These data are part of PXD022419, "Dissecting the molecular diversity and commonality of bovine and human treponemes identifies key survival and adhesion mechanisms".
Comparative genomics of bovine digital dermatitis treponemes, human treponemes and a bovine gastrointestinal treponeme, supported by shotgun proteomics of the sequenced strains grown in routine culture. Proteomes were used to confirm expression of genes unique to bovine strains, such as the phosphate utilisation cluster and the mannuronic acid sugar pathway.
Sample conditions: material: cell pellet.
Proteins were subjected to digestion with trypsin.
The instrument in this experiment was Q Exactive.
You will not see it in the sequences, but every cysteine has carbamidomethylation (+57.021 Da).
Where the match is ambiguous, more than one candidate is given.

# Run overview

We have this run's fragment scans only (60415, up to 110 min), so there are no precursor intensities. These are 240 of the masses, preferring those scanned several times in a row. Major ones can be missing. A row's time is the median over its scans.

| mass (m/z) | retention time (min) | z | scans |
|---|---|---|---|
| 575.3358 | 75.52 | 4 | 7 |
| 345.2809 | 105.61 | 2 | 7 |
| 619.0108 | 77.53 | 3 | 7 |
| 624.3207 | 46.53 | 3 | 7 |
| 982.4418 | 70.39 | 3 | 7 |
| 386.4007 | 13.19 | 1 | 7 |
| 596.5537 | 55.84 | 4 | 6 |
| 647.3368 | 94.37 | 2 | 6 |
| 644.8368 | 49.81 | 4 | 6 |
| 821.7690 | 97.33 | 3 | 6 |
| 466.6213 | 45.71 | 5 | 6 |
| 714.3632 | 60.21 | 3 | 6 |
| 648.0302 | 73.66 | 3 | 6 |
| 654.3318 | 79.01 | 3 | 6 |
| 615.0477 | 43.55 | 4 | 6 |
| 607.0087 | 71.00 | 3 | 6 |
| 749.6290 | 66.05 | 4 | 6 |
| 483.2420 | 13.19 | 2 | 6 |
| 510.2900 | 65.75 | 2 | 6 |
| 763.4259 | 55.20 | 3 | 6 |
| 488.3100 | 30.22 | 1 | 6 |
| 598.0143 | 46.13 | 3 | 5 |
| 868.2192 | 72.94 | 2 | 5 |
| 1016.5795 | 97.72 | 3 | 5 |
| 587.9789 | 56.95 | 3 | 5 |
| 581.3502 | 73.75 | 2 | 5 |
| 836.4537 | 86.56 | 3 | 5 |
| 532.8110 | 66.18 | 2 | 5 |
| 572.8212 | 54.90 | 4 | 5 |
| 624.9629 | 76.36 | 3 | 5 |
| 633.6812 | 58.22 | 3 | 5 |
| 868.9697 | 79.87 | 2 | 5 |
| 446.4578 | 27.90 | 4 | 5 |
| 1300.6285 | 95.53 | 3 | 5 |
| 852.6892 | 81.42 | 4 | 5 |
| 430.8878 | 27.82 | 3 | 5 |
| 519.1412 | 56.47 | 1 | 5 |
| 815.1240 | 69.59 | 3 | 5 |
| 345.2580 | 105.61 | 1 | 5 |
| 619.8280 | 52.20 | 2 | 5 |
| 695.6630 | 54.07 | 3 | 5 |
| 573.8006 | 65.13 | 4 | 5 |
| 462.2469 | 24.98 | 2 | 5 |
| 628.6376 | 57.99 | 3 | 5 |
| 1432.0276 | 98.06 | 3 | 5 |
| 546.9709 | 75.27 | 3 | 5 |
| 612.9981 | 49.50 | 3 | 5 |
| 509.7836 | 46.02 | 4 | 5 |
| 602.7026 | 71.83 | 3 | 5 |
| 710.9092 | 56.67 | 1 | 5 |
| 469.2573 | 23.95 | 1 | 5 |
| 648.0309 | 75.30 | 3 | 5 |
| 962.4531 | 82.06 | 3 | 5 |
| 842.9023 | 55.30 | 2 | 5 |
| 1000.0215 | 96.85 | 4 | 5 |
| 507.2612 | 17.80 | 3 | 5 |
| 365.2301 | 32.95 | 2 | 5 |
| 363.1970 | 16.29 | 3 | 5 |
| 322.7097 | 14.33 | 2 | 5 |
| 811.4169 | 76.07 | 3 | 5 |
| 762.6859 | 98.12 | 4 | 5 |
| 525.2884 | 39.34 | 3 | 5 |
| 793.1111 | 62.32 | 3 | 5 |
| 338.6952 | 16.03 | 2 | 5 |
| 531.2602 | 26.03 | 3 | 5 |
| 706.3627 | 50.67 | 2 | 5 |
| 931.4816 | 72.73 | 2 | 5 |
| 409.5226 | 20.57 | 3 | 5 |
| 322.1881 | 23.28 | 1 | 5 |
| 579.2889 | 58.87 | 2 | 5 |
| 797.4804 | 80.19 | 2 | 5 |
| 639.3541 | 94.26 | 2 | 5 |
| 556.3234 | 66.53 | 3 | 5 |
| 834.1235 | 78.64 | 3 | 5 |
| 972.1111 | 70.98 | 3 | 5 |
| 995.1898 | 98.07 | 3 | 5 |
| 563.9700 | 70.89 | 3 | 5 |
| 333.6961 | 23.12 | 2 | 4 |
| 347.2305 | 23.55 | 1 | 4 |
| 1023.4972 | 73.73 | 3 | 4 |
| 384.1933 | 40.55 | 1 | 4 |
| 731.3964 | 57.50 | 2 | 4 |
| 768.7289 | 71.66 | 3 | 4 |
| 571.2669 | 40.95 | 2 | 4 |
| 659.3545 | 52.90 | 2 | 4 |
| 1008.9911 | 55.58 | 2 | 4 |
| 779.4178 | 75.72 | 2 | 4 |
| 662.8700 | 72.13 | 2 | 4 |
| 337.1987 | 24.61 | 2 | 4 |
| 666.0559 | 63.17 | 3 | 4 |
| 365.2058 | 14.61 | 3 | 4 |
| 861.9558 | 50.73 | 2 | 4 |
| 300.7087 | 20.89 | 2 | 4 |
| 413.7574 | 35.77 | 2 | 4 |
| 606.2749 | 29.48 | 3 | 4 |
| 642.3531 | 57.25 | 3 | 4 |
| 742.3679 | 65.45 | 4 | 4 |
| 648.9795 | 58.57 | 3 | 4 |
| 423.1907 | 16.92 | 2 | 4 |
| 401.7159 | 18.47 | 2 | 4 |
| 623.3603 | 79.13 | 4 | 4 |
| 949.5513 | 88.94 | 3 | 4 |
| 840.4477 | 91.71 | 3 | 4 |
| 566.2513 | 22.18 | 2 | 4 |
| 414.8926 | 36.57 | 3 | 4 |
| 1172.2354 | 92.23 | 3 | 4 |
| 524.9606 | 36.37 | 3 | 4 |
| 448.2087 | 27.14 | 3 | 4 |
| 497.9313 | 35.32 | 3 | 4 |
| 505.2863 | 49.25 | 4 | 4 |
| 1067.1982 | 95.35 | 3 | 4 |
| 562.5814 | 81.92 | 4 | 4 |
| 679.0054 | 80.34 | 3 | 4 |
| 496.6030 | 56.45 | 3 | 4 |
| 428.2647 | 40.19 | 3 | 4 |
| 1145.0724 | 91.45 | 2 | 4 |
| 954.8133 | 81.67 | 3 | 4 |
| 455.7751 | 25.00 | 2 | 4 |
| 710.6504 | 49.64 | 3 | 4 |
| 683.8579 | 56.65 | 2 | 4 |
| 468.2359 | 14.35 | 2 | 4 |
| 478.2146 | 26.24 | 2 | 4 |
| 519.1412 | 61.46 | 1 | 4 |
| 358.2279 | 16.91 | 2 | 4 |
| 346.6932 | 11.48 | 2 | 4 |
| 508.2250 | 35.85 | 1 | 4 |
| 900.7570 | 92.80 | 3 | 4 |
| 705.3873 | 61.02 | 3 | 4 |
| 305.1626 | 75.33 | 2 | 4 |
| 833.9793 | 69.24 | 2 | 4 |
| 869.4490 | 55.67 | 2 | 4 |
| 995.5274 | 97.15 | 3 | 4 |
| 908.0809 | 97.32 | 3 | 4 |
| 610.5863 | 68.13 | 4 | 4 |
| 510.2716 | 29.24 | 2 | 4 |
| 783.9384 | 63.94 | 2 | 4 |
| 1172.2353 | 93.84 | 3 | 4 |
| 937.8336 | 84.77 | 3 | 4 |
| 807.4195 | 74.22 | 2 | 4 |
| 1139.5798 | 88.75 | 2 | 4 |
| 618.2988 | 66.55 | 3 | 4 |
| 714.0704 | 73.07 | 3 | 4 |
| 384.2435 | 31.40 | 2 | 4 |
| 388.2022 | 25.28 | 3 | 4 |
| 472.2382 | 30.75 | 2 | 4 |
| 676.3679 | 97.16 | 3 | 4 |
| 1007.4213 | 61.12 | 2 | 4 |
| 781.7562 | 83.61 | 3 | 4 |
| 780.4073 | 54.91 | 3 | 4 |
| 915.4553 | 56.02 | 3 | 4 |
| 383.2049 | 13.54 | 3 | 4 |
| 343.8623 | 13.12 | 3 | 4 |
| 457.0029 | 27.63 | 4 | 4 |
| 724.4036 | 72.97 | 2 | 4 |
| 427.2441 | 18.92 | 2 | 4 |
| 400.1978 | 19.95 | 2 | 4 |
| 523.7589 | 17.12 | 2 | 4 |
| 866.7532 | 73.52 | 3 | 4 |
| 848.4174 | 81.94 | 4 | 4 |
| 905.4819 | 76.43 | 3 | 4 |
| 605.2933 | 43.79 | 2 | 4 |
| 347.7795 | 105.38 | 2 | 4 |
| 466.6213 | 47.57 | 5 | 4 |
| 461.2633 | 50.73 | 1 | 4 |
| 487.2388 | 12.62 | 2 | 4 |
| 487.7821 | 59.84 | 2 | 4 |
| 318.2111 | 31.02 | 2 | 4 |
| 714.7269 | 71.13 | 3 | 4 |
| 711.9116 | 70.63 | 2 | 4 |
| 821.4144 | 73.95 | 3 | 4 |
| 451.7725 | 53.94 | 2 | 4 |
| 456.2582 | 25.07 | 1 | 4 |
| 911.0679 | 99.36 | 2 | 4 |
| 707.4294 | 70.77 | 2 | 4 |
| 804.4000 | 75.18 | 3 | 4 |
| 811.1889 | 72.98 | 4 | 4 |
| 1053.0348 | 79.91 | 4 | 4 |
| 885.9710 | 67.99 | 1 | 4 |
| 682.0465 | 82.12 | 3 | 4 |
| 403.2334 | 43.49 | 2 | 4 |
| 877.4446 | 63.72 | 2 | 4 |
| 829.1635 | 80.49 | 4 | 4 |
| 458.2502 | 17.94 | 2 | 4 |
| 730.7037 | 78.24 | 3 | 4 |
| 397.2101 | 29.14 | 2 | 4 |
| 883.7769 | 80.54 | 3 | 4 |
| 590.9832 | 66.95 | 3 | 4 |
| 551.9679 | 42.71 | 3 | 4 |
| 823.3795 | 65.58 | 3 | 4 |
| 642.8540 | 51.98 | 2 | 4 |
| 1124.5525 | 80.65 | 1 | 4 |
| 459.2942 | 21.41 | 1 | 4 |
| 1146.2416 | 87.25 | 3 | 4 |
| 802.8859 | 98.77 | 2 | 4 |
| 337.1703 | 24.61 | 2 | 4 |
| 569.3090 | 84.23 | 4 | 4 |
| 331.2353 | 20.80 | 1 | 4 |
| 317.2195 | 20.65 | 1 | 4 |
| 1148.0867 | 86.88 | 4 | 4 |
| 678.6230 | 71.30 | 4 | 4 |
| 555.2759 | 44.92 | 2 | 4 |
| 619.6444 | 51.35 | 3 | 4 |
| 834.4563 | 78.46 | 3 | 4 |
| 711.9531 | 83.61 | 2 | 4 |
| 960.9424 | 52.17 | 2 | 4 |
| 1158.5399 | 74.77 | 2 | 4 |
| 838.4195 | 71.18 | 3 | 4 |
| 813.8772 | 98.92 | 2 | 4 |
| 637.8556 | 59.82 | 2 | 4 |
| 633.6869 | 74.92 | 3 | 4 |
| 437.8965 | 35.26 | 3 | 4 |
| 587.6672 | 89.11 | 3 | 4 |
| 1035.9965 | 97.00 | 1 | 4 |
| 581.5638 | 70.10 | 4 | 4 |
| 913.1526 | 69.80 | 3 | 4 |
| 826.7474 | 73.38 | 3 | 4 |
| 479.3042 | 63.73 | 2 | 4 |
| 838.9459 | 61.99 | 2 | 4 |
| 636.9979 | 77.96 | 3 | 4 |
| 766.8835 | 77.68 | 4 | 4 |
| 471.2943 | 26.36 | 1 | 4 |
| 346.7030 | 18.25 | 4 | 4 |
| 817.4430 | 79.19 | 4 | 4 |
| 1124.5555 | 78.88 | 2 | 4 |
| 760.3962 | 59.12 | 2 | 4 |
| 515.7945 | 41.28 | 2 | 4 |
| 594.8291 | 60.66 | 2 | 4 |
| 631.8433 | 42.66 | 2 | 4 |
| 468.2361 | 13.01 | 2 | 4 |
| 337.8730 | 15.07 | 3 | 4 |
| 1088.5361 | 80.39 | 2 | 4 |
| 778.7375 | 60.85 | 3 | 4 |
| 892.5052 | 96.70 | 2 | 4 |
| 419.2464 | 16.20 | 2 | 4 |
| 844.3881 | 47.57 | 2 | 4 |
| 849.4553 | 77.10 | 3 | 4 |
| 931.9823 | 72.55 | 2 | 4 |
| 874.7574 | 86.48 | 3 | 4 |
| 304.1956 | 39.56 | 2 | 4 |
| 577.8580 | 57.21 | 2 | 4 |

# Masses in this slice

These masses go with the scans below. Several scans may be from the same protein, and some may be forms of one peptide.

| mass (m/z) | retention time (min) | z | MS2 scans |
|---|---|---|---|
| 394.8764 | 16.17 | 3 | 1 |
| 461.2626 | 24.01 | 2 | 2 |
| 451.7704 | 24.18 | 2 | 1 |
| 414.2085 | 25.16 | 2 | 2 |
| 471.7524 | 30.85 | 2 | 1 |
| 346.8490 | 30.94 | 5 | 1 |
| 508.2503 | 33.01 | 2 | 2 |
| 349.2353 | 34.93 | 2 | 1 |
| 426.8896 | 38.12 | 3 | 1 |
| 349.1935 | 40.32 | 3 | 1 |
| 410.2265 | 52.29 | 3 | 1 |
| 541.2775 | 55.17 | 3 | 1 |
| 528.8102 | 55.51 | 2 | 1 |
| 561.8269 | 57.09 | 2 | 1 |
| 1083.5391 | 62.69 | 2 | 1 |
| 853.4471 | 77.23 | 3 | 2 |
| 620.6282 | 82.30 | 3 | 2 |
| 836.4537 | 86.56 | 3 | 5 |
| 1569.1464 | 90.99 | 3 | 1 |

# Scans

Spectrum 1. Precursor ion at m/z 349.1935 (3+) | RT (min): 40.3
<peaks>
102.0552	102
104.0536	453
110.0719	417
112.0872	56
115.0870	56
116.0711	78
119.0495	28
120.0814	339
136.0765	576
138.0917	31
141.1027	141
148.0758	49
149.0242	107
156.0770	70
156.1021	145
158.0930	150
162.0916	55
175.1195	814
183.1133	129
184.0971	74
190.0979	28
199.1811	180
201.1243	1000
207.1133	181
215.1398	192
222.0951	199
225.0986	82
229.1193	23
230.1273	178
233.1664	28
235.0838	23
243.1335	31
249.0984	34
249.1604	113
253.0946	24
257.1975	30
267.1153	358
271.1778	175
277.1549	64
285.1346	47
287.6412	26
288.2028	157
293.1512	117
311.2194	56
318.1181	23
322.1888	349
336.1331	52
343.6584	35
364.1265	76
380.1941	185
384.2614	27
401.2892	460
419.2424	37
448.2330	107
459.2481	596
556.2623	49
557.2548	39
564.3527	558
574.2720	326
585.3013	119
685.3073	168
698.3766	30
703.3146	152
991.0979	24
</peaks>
Best candidate: SFIIHCLR
Conf.: 80%
Other possibilities: another sequence or form 20%
Protein: Glycogen debranching protein GlgX (glgX, A0A0B7GWI8, Treponema phagedenis), if the peptide is right
Marked peaks:
immonium H 110.0719
immonium R-NH3 112.0872
immonium F 120.0814
y_1-NH3 158.0930
y_1 175.1195
a_2 207.1133
y_2-NH3 271.1778
y_2 288.2028
y_4++ 293.1512
y_3 448.2330
y_4 585.3013
y_5 698.3766

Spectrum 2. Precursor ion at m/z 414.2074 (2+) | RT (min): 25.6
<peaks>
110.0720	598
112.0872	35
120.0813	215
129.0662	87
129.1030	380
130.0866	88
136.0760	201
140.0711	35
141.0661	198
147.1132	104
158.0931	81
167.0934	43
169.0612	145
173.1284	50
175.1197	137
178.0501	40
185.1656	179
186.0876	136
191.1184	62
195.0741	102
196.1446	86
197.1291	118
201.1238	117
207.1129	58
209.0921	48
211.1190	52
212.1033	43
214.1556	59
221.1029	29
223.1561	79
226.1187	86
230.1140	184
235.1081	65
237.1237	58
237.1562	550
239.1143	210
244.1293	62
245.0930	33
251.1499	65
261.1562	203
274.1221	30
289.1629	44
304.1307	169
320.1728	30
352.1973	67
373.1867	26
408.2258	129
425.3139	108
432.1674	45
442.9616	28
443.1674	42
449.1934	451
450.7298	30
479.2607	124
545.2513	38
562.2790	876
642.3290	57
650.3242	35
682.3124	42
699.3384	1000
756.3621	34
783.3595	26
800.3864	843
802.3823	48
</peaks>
Best candidate: ANYAFNK
Conf.: 99%
Protein: Glycogen debranching protein GlgX (glgX, A0A0B7GWI8, Treponema phagedenis)
Marked peaks:
immonium F 120.0813
y_1-H2O 129.1030
y_1-NH3 130.0866
immonium Y 136.0760
y_1 147.1132
a_2 158.0931
b_2-NH3 169.0612
b_2 186.0876
y_2-NH3 244.1293
y_2 261.1562
y_3 408.2258
y_4 479.2607
y_5 642.3290
y_6 756.3621
Further peaks fit a co-eluting peptide: TQIVTHLCNR (3+, m/z 414.55): y_1 175.1197, b_2 230.1140, y_2 289.1629, y_3 449.1934, y_4 562.2790, y_5 699.3384, y_6 800.3864

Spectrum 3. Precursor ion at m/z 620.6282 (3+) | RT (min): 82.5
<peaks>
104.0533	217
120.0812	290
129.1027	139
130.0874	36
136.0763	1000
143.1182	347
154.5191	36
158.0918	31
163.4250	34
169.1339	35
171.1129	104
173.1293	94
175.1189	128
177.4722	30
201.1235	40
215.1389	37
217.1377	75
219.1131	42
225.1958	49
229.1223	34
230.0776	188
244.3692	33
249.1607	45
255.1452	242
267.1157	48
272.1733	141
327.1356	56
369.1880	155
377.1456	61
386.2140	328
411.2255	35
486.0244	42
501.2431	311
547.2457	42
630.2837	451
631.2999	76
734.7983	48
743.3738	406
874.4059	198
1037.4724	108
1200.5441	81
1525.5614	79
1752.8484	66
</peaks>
Best candidate: GLDNFIYYMLEDNPR
Conf.: 99%
Protein: Glycogen debranching protein GlgX (glgX, A0A0B7GWI8, Treponema phagedenis)
Marked peaks:
immonium M 104.0533
immonium F 120.0812
immonium Y 136.0763
a_2 143.1182
y_1-NH3 158.0918
b_2 171.1129
y_1 175.1189
internal DN 230.0776
y_2-NH3 255.1452
y_2 272.1733
internal YY 327.1356
y_3-NH3 369.1880
internal DNF 377.1456
y_3 386.2140
y_4 501.2431
b_5 547.2457
y_5 630.2837
y_6 743.3738
y_7 874.4059
y_8 1037.4724
y_9 1200.5441

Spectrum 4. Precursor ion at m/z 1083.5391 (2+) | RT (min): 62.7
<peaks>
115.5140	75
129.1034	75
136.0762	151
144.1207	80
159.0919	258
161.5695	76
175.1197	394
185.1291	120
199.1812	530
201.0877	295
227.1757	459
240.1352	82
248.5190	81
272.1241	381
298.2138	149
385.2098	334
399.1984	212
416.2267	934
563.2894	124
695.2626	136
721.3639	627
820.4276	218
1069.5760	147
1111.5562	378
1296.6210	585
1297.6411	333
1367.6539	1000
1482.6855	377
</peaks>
Best candidate: IIAEAWDAGGAYQVGTFPGSR
Conf.: 99%
Protein: Glycogen debranching protein GlgX (glgX, A0A0B7GWI8, Treponema phagedenis)
Marked peaks:
immonium Y 136.0762
immonium W 159.0919
y_1 175.1197
internal IA 185.1291
a_2 199.1812
internal AE 201.0877
b_2 227.1757
internal AEA 272.1241
b_3 298.2138
internal IAEA 385.2098
y_4-NH3 399.1984
y_4 416.2267
y_5 563.2894
y_7 721.3639
y_8 820.4276
y_10 1111.5562
y_13 1296.6210
y_14 1367.6539
y_15 1482.6855

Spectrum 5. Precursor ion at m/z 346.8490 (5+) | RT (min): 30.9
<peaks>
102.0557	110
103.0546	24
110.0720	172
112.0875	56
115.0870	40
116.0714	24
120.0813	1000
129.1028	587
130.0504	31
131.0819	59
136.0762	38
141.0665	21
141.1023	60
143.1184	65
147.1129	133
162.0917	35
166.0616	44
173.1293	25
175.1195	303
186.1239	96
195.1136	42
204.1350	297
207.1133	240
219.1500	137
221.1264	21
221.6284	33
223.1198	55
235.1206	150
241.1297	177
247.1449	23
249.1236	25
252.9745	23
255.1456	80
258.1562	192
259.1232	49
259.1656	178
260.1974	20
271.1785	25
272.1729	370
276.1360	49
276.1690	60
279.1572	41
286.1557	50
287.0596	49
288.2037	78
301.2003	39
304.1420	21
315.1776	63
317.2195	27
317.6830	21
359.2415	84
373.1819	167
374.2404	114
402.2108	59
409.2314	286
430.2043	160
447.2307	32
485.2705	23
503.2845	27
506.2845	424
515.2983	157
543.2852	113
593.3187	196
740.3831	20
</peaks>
Best candidate: no confident match

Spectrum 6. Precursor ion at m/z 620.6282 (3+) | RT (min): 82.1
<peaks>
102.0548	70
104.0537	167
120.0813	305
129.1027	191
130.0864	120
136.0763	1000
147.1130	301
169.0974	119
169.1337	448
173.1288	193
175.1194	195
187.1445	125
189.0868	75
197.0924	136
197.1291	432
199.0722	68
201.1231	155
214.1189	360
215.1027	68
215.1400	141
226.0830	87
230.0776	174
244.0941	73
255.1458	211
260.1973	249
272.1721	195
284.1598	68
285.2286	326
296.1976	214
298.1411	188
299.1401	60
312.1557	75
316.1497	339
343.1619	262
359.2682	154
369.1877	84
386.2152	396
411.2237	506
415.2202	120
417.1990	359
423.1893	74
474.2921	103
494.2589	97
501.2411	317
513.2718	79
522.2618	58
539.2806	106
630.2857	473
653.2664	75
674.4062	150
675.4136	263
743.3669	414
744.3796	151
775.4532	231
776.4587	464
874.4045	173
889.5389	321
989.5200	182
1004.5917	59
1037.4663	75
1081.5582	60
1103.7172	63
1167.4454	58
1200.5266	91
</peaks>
The same precursor as scan 3 and at about the same time. The peaks in common include that scan's y_2, y_3, y_4, y_5, y_6, y_7, y_8 and y_9.
Best candidate: GLDNFIYYMLEDNPR
Conf.: 99%
Protein: Glycogen debranching protein GlgX (glgX, A0A0B7GWI8, Treponema phagedenis)
Marked peaks:
immonium E 102.0548
immonium M 104.0537
immonium F 120.0813
immonium Y 136.0763
y_1 175.1194
y_2-NH3 255.1458
y_2 272.1721
internal LDN 343.1619
y_3-NH3 369.1877
y_3 386.2152
y_4 501.2411
y_5 630.2857
y_6 743.3669
y_7 874.4045
y_8 1037.4663
y_9 1200.5266

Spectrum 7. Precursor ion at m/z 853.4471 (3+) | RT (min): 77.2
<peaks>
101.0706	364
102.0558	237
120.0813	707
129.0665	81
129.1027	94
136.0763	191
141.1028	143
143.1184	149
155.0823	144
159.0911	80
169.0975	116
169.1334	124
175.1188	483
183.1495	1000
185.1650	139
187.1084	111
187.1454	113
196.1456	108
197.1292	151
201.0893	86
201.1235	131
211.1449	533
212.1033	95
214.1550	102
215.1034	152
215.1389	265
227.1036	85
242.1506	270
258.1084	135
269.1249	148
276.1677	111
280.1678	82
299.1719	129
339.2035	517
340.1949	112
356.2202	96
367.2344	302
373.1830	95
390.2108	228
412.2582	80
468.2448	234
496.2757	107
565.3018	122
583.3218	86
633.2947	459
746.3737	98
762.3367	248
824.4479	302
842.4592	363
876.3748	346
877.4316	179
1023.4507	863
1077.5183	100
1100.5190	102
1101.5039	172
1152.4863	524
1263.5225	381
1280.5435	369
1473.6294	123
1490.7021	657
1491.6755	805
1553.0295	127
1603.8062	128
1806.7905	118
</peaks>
Best candidate: QLGITSLELLPIQEFNENENTR
Conf.: 99%
Protein: Glycogen debranching protein GlgX (glgX, A0A0B7GWI8, Treponema phagedenis)
Marked peaks:
a_1 101.0706
immonium E 102.0558
immonium F 120.0813
y_1 175.1188
internal LP-CO 183.1495
internal IT-CO 187.1454
internal IT-H2O 197.1292
internal SL 201.1235
internal LP 211.1449
a_2 214.1550
internal IT 215.1389
b_2 242.1506
internal QE 258.1084
y_2 276.1677
b_3 299.1719
internal PIQ 339.2035
internal LEL 356.2202
y_3-NH3 373.1830
y_3 390.2108
b_4 412.2582
internal PIQE 468.2448
b_5-NH3 496.2757
y_5 633.2947
y_6 762.3367
b_8-H2O 824.4479
b_8 842.4592
y_7 876.3748
y_8 1023.4507
y_9 1152.4863
y_10-NH3 1263.5225
y_10 1280.5435
y_12 1490.7021

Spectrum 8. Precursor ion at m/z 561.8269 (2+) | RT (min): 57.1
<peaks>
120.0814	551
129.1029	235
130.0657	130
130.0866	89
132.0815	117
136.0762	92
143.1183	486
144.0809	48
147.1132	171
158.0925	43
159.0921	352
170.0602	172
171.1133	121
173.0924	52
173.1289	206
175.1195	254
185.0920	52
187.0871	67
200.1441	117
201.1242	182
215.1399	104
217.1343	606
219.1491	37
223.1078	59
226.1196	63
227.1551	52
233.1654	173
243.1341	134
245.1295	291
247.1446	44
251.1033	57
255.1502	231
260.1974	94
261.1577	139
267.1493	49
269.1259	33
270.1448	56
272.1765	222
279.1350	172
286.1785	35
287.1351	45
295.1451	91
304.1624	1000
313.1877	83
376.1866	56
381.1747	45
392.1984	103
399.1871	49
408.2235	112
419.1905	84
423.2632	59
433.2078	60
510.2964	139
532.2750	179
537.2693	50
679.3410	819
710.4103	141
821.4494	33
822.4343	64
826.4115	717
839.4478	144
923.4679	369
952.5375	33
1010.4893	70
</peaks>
Best candidate: GIIESISYLK
Conf.: 99%
Protein: Glycogen debranching protein GlgX (glgX, A0A0B7GWI8, Treponema phagedenis)
Marked peaks:
y_1-H2O 129.1029
y_1-NH3 130.0866
immonium Y 136.0762
a_2 143.1183
y_1 147.1132
b_2 171.1133
y_2 260.1974
y_3 423.2632
y_4 510.2964
y_6 710.4103
y_7-H2O 821.4494
y_7-NH3 822.4343
y_7 839.4478
y_8 952.5375

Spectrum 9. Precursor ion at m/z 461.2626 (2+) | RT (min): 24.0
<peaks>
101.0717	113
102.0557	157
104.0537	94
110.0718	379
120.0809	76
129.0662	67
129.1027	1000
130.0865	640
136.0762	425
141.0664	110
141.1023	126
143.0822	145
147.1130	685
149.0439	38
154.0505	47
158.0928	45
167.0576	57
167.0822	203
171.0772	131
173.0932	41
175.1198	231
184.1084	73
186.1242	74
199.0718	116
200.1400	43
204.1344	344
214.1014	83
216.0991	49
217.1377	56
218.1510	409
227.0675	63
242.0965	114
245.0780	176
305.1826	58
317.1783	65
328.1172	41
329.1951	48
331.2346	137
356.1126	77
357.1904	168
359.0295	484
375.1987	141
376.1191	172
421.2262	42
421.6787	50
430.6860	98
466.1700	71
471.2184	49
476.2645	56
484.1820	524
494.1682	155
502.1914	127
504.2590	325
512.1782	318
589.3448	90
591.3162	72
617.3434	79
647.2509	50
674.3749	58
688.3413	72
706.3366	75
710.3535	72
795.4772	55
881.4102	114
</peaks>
Best candidate: RAEFLTGK
Conf.: 98%
Protein: Glycogen debranching protein GlgX (glgX, A0A0B7GWI8, Treponema phagedenis)
Marked peaks:
immonium E 102.0557
immonium F 120.0809
y_1-H2O 129.1027
y_1-NH3 130.0865
y_1 147.1130
y_2-H2O 186.1242
y_2 204.1344
y_3 305.1826
a_3 329.1951
b_3 357.1904
a_4 476.2645
b_4 504.2590
a_5 589.3448
b_5 617.3434

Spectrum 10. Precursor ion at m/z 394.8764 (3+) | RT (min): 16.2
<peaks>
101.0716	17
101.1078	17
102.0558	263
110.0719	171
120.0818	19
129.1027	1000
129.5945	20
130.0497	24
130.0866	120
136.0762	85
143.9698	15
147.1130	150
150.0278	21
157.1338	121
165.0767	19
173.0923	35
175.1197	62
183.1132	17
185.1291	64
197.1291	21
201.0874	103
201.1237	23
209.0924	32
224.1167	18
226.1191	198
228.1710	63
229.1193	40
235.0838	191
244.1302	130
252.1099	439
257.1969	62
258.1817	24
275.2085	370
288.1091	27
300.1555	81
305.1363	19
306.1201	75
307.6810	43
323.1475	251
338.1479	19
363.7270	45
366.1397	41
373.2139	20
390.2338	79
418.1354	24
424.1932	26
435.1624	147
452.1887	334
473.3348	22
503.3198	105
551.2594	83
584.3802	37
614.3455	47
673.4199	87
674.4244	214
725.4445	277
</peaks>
Best candidate: NHAEVELDKK
Conf.: 99%
Protein: Histidine ammonia-lyase (hutH, A0AAE6M7T2, Treponema phagedenis)
Marked peaks:
immonium K 101.1078
immonium E 102.0558
immonium H 110.0719
y_1-H2O 129.1027
y_2-NH3++ 129.5945
y_1-NH3 130.0866
y_1 147.1130
internal AE-CO 173.0923
internal AE 201.0874
internal EV-CO 201.1237
a_2 224.1167
internal EV 229.1193
b_2-NH3 235.0838
internal DK 244.1302
b_2 252.1099
y_2-H2O 257.1969
y_2-NH3 258.1817
y_2 275.2085
internal AEV 300.1555
b_3-H2O 305.1363
b_3-NH3 306.1201
y_5-H2O++ 307.6810
b_3 323.1475
internal HAE 338.1479
y_3 390.2338
a_4 424.1932
b_4-NH3 435.1624
b_4 452.1887
y_4 503.3198
b_5 551.2594

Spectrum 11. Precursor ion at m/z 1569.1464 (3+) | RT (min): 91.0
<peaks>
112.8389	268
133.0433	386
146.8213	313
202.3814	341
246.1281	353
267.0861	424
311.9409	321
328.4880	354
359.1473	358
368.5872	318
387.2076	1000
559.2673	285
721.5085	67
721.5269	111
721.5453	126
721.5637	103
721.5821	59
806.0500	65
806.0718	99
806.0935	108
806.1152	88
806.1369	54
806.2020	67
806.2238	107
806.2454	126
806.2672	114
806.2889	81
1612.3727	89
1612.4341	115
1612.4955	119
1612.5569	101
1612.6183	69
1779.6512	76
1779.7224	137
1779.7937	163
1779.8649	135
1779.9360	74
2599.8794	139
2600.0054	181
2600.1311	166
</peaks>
Best candidate: unknown

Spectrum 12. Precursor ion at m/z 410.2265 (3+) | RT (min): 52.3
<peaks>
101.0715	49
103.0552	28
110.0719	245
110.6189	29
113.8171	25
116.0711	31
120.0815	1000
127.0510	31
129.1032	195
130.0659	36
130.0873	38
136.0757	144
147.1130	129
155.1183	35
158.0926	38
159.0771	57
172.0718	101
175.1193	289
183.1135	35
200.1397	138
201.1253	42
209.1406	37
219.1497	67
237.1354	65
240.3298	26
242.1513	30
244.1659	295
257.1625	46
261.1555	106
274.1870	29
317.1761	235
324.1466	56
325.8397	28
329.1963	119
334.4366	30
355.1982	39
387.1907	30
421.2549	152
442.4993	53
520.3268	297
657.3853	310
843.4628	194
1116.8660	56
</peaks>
Best candidate: TGNIWHVFVR
Conf.: 99%
Protein: Glycogen debranching protein GlgX (glgX, A0A0B7GWI8, Treponema phagedenis)
Marked peaks:
immonium H 110.0719
immonium F 120.0815
y_1-NH3 158.0926
b_2 159.0771
internal GN 172.0718
y_1 175.1193
internal HV-CO 209.1406
internal HV 237.1354
y_2-NH3 257.1625
y_2 274.1870
internal WH 324.1466
y_5++ 329.1963
y_3 421.2549
y_4 520.3268
y_5 657.3853
y_6 843.4628

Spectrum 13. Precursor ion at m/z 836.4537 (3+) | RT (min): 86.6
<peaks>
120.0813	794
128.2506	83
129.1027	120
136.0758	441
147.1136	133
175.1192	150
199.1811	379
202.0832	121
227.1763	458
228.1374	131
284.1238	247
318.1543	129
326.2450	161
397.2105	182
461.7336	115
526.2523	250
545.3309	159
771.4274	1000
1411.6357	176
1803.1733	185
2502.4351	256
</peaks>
Best candidate: no confident match

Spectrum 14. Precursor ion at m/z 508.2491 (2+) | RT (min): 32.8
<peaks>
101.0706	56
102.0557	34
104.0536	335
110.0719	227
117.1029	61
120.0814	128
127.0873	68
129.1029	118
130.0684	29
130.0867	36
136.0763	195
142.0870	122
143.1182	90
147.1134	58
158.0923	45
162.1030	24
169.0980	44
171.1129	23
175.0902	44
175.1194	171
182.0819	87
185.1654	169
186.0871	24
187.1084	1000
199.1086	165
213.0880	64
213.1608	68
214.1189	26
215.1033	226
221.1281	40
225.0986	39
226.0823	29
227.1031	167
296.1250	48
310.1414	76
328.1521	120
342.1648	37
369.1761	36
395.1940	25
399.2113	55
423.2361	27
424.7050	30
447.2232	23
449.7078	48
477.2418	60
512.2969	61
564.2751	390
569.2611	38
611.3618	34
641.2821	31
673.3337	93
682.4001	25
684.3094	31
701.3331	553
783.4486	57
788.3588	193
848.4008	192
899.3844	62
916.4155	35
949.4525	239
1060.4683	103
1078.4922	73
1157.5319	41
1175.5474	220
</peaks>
Best candidate: VQDSYTFR
Conf.: 90%
Protein: Histidine ammonia-lyase (hutH, A0AAE6M7T2, Treponema phagedenis)
Marked peaks:
immonium Q 101.0706
immonium F 120.0814
immonium Y 136.0763
y_1-NH3 158.0923
y_1 175.1194
y_3 423.2361
y_7-H2O++ 449.7078
y_5 673.3337
y_6 788.3588
y_7-NH3 899.3844
y_7 916.4155
Further peaks fit a co-eluting peptide: DVMPETFHSSNTR (3+, m/z 507.57): b_2 215.1033, y_4 477.2418, y_5 564.2751, y_6 701.3331, y_7 848.4008, y_8 949.4525, y_9 1078.4922, y_10 1175.5474

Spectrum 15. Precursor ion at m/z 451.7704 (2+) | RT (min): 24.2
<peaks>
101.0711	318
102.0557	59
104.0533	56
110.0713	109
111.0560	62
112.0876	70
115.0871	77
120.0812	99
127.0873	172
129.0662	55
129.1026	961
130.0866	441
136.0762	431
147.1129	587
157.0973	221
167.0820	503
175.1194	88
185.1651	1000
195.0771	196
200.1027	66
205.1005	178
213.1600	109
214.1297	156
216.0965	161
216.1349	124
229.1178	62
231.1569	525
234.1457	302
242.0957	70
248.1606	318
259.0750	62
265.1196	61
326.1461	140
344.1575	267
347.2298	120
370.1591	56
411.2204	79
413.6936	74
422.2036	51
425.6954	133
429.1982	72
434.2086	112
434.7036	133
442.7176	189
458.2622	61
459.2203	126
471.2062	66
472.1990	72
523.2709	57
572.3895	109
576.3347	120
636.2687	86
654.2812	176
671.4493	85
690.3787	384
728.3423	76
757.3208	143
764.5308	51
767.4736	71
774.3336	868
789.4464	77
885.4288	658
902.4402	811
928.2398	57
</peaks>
Best candidate: LVNTQLSK
Conf.: 99%
Protein: Histidine ammonia-lyase (hutH, A0AAE6M7T2, Treponema phagedenis)
Marked peaks:
immonium Q 101.0711
y_1-H2O 129.1026
y_1-NH3 130.0866
y_1 147.1129
a_2 185.1651
b_2 213.1600
y_2-H2O 216.1349
y_2 234.1457
internal NTQ-H2O 326.1461
internal NTQ 344.1575
y_3 347.2298
b_4-NH3 411.2204
y_4-NH3 458.2622
y_5 576.3347
y_6 690.3787
y_7 789.4464

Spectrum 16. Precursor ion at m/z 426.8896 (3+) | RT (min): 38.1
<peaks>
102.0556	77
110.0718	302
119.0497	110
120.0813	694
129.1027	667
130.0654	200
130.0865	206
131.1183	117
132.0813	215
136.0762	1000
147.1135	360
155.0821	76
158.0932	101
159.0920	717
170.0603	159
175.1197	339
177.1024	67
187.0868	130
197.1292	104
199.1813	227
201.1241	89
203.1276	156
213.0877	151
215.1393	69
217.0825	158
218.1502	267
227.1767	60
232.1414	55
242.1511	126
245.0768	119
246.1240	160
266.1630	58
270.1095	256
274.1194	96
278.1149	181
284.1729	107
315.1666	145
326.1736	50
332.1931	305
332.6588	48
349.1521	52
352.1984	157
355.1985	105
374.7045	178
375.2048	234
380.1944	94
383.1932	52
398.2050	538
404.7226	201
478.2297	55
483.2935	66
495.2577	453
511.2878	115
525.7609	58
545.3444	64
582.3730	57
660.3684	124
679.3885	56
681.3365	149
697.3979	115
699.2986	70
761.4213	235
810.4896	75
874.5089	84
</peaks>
Best candidate: KGPDISWYNAK
Conf.: 99%
Protein: Glycogen debranching protein GlgX (glgX, A0A0B7GWI8, Treponema phagedenis)
Marked peaks:
y_1-H2O 129.1027
y_1-NH3 130.0865
immonium Y 136.0762
y_1 147.1135
immonium W 159.0920
y_2-NH3 201.1241
y_2 218.1502
internal GPD 270.1095
y_3-NH3 315.1666
internal PDI 326.1736
y_3 332.1931
y_5-NH3++ 332.6588
internal YNA 349.1521
b_4-H2O 380.1944
internal GPDI 383.1932
b_4 398.2050
y_4-NH3 478.2297
a_5 483.2935
y_4 495.2577
b_5 511.2878
y_5 681.3365

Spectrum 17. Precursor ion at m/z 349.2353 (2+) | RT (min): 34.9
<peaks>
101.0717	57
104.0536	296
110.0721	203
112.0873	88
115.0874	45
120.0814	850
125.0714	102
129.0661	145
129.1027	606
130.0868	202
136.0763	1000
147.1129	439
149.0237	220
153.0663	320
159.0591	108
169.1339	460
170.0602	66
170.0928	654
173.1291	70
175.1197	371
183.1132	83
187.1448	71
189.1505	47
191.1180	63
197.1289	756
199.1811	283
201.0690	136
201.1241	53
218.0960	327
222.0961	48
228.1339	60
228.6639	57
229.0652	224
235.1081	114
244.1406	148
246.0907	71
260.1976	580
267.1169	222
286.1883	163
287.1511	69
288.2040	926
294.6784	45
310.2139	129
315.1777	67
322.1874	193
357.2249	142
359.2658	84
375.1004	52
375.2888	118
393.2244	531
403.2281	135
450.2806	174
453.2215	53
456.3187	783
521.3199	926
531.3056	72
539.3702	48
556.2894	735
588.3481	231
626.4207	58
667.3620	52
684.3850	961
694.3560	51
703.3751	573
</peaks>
Best candidate: AGIPVIK
Conf.: 90%
Protein: Histidine ammonia-lyase (hutH, A0AAE6M7T2, Treponema phagedenis)
Marked peaks:
a_2 101.0717
b_2 129.0661
y_1-H2O 129.1027
y_1-NH3 130.0868
y_1 147.1129
y_4++ 228.6639
y_2 260.1976
y_3 359.2658
y_4 456.3187
y_6 626.4207

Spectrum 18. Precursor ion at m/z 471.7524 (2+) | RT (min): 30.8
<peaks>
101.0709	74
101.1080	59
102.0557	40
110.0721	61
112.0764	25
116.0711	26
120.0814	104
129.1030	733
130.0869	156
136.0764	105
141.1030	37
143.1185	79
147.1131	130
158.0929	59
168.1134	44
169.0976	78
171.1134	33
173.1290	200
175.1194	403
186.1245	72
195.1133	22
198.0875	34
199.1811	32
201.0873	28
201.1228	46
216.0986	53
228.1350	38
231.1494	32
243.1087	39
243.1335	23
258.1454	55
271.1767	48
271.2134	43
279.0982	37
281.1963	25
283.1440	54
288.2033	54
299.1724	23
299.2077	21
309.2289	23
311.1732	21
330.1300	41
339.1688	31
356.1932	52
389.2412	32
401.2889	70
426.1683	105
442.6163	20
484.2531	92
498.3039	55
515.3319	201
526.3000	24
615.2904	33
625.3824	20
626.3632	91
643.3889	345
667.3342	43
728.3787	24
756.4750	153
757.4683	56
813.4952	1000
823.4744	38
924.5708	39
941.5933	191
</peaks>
Best candidate: KFYDLEK
Conf.: 90%
Protein: Ribosomal silencing factor RsfS (rsfS, A0A0B7GYD0, Treponema phagedenis)
Marked peaks:
a_1 101.1080
immonium E 102.0557
immonium F 120.0814
y_1-H2O 129.1030
y_1-NH3 130.0869
immonium Y 136.0764
y_1 147.1131
y_2-H2O 258.1454
y_3 389.2412
b_5 667.3342
Further peaks fit a co-eluting peptide: KGIQNLIR (2+, m/z 471.30): y_1 175.1194, b_2 186.1245, y_2 288.2033, b_3 299.2077, y_3 401.2889, y_4 515.3319, y_5 643.3889, y_6 756.4750, y_7 813.4952

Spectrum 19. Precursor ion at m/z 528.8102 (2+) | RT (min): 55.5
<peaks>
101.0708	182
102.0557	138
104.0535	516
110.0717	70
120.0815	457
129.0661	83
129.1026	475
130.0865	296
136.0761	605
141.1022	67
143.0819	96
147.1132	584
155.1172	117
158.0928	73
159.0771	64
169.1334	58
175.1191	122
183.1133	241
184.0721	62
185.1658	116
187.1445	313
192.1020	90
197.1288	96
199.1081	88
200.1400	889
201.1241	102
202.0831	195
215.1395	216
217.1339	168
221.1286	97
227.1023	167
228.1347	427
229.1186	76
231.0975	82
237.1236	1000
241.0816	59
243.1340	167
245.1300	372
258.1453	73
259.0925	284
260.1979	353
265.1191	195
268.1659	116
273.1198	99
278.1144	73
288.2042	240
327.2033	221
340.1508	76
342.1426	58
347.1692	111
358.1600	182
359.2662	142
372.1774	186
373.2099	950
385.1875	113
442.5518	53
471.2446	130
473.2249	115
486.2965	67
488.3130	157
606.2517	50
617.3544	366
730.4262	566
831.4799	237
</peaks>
Best candidate: NLVPFIPEK
Conf.: 99%
Protein: Histidine ammonia-lyase (hutH, A0AAE6M7T2, Treponema phagedenis)
Marked peaks:
immonium E 102.0557
immonium F 120.0815
y_1-H2O 129.1026
y_1-NH3 130.0865
y_1 147.1132
a_2 200.1400
b_2 228.1347
y_2-H2O 258.1453
b_3 327.2033
y_3 373.2099
y_4 486.2965

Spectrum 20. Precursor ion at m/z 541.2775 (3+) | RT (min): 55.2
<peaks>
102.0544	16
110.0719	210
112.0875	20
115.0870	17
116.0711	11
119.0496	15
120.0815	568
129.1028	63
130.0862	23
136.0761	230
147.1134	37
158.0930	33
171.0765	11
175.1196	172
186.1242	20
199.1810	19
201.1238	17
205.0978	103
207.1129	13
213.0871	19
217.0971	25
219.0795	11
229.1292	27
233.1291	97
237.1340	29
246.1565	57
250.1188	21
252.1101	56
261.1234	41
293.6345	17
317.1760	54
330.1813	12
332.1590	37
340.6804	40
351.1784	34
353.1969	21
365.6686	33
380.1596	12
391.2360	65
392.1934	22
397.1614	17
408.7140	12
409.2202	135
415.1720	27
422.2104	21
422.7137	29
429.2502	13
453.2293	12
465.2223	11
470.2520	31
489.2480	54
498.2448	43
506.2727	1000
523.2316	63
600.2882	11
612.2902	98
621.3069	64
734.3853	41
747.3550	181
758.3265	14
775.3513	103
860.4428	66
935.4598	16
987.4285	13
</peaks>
Best candidate: FNVHNYLLDPYAR
Conf.: 99%
Protein: Glycogen debranching protein GlgX (glgX, A0A0B7GWI8, Treponema phagedenis)
Marked peaks:
immonium H 110.0719
immonium R-NH3 112.0875
immonium F 120.0815
immonium Y 136.0761
y_1-NH3 158.0930
y_1 175.1196
internal DP 213.0871
y_2-NH3 229.1292
internal PY-CO 233.1291
internal VH 237.1340
y_2 246.1565
internal HN 252.1101
internal PY 261.1234
internal PYA 332.1590
internal NVH 351.1784
y_3-NH3 392.1934
y_3 409.2202
internal HNY 415.1720
internal NVHN 465.2223
a_4 470.2520
y_4-NH3 489.2480
b_4 498.2448
y_4 506.2727
b_5 612.2902
y_6 734.3853
a_6 747.3550
b_6-NH3 758.3265
b_6 775.3513

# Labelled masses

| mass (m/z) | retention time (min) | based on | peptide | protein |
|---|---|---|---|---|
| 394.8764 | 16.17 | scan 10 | NHAEVELDKK | hutH |
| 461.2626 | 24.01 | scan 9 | RAEFLTGK | glgX |
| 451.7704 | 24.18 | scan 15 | LVNTQLSK | hutH |
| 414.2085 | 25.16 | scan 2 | ANYAFNK | glgX |
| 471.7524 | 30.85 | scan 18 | KFYDLEK | rsfS |
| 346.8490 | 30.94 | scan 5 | not assigned | - |
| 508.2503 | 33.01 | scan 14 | VQDSYTFR | hutH |
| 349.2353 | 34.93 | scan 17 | AGIPVIK | hutH |
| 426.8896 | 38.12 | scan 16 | KGPDISWYNAK | glgX |
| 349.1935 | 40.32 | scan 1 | SFIIHCLR (uncertain) | glgX, if the peptide is right |
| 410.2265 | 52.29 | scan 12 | TGNIWHVFVR | glgX |
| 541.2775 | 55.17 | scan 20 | FNVHNYLLDPYAR | glgX |
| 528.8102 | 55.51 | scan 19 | NLVPFIPEK | hutH |
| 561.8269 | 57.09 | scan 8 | GIIESISYLK | glgX |
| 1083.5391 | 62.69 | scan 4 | IIAEAWDAGGAYQVGTFPGSR | glgX |
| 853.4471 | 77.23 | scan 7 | QLGITSLELLPIQEFNENENTR | glgX |
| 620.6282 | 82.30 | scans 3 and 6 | GLDNFIYYMLEDNPR | glgX |
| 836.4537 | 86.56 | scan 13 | not assigned | - |
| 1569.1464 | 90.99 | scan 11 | not assigned | - |

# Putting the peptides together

- Scans 2, 3, 4, 6, 7, 8, 9, 12, 16 and 20: 9 peptides of Glycogen debranching protein GlgX (glgX, A0A0B7GWI8, Treponema phagedenis). These scans cover residues 61-70, 94-106, 194-225, 250-256, 302-316, 392-412, 592-599 and 605-615 of its 714 residues. Scan 1 may belong here too.
- Scans 10, 14, 15, 17 and 19: 5 peptides of Histidine ammonia-lyase (hutH, A0AAE6M7T2, Treponema phagedenis). These scans cover residues 21-30, 129-137, 178-184, 274-281 and 356-363 of its 513 residues.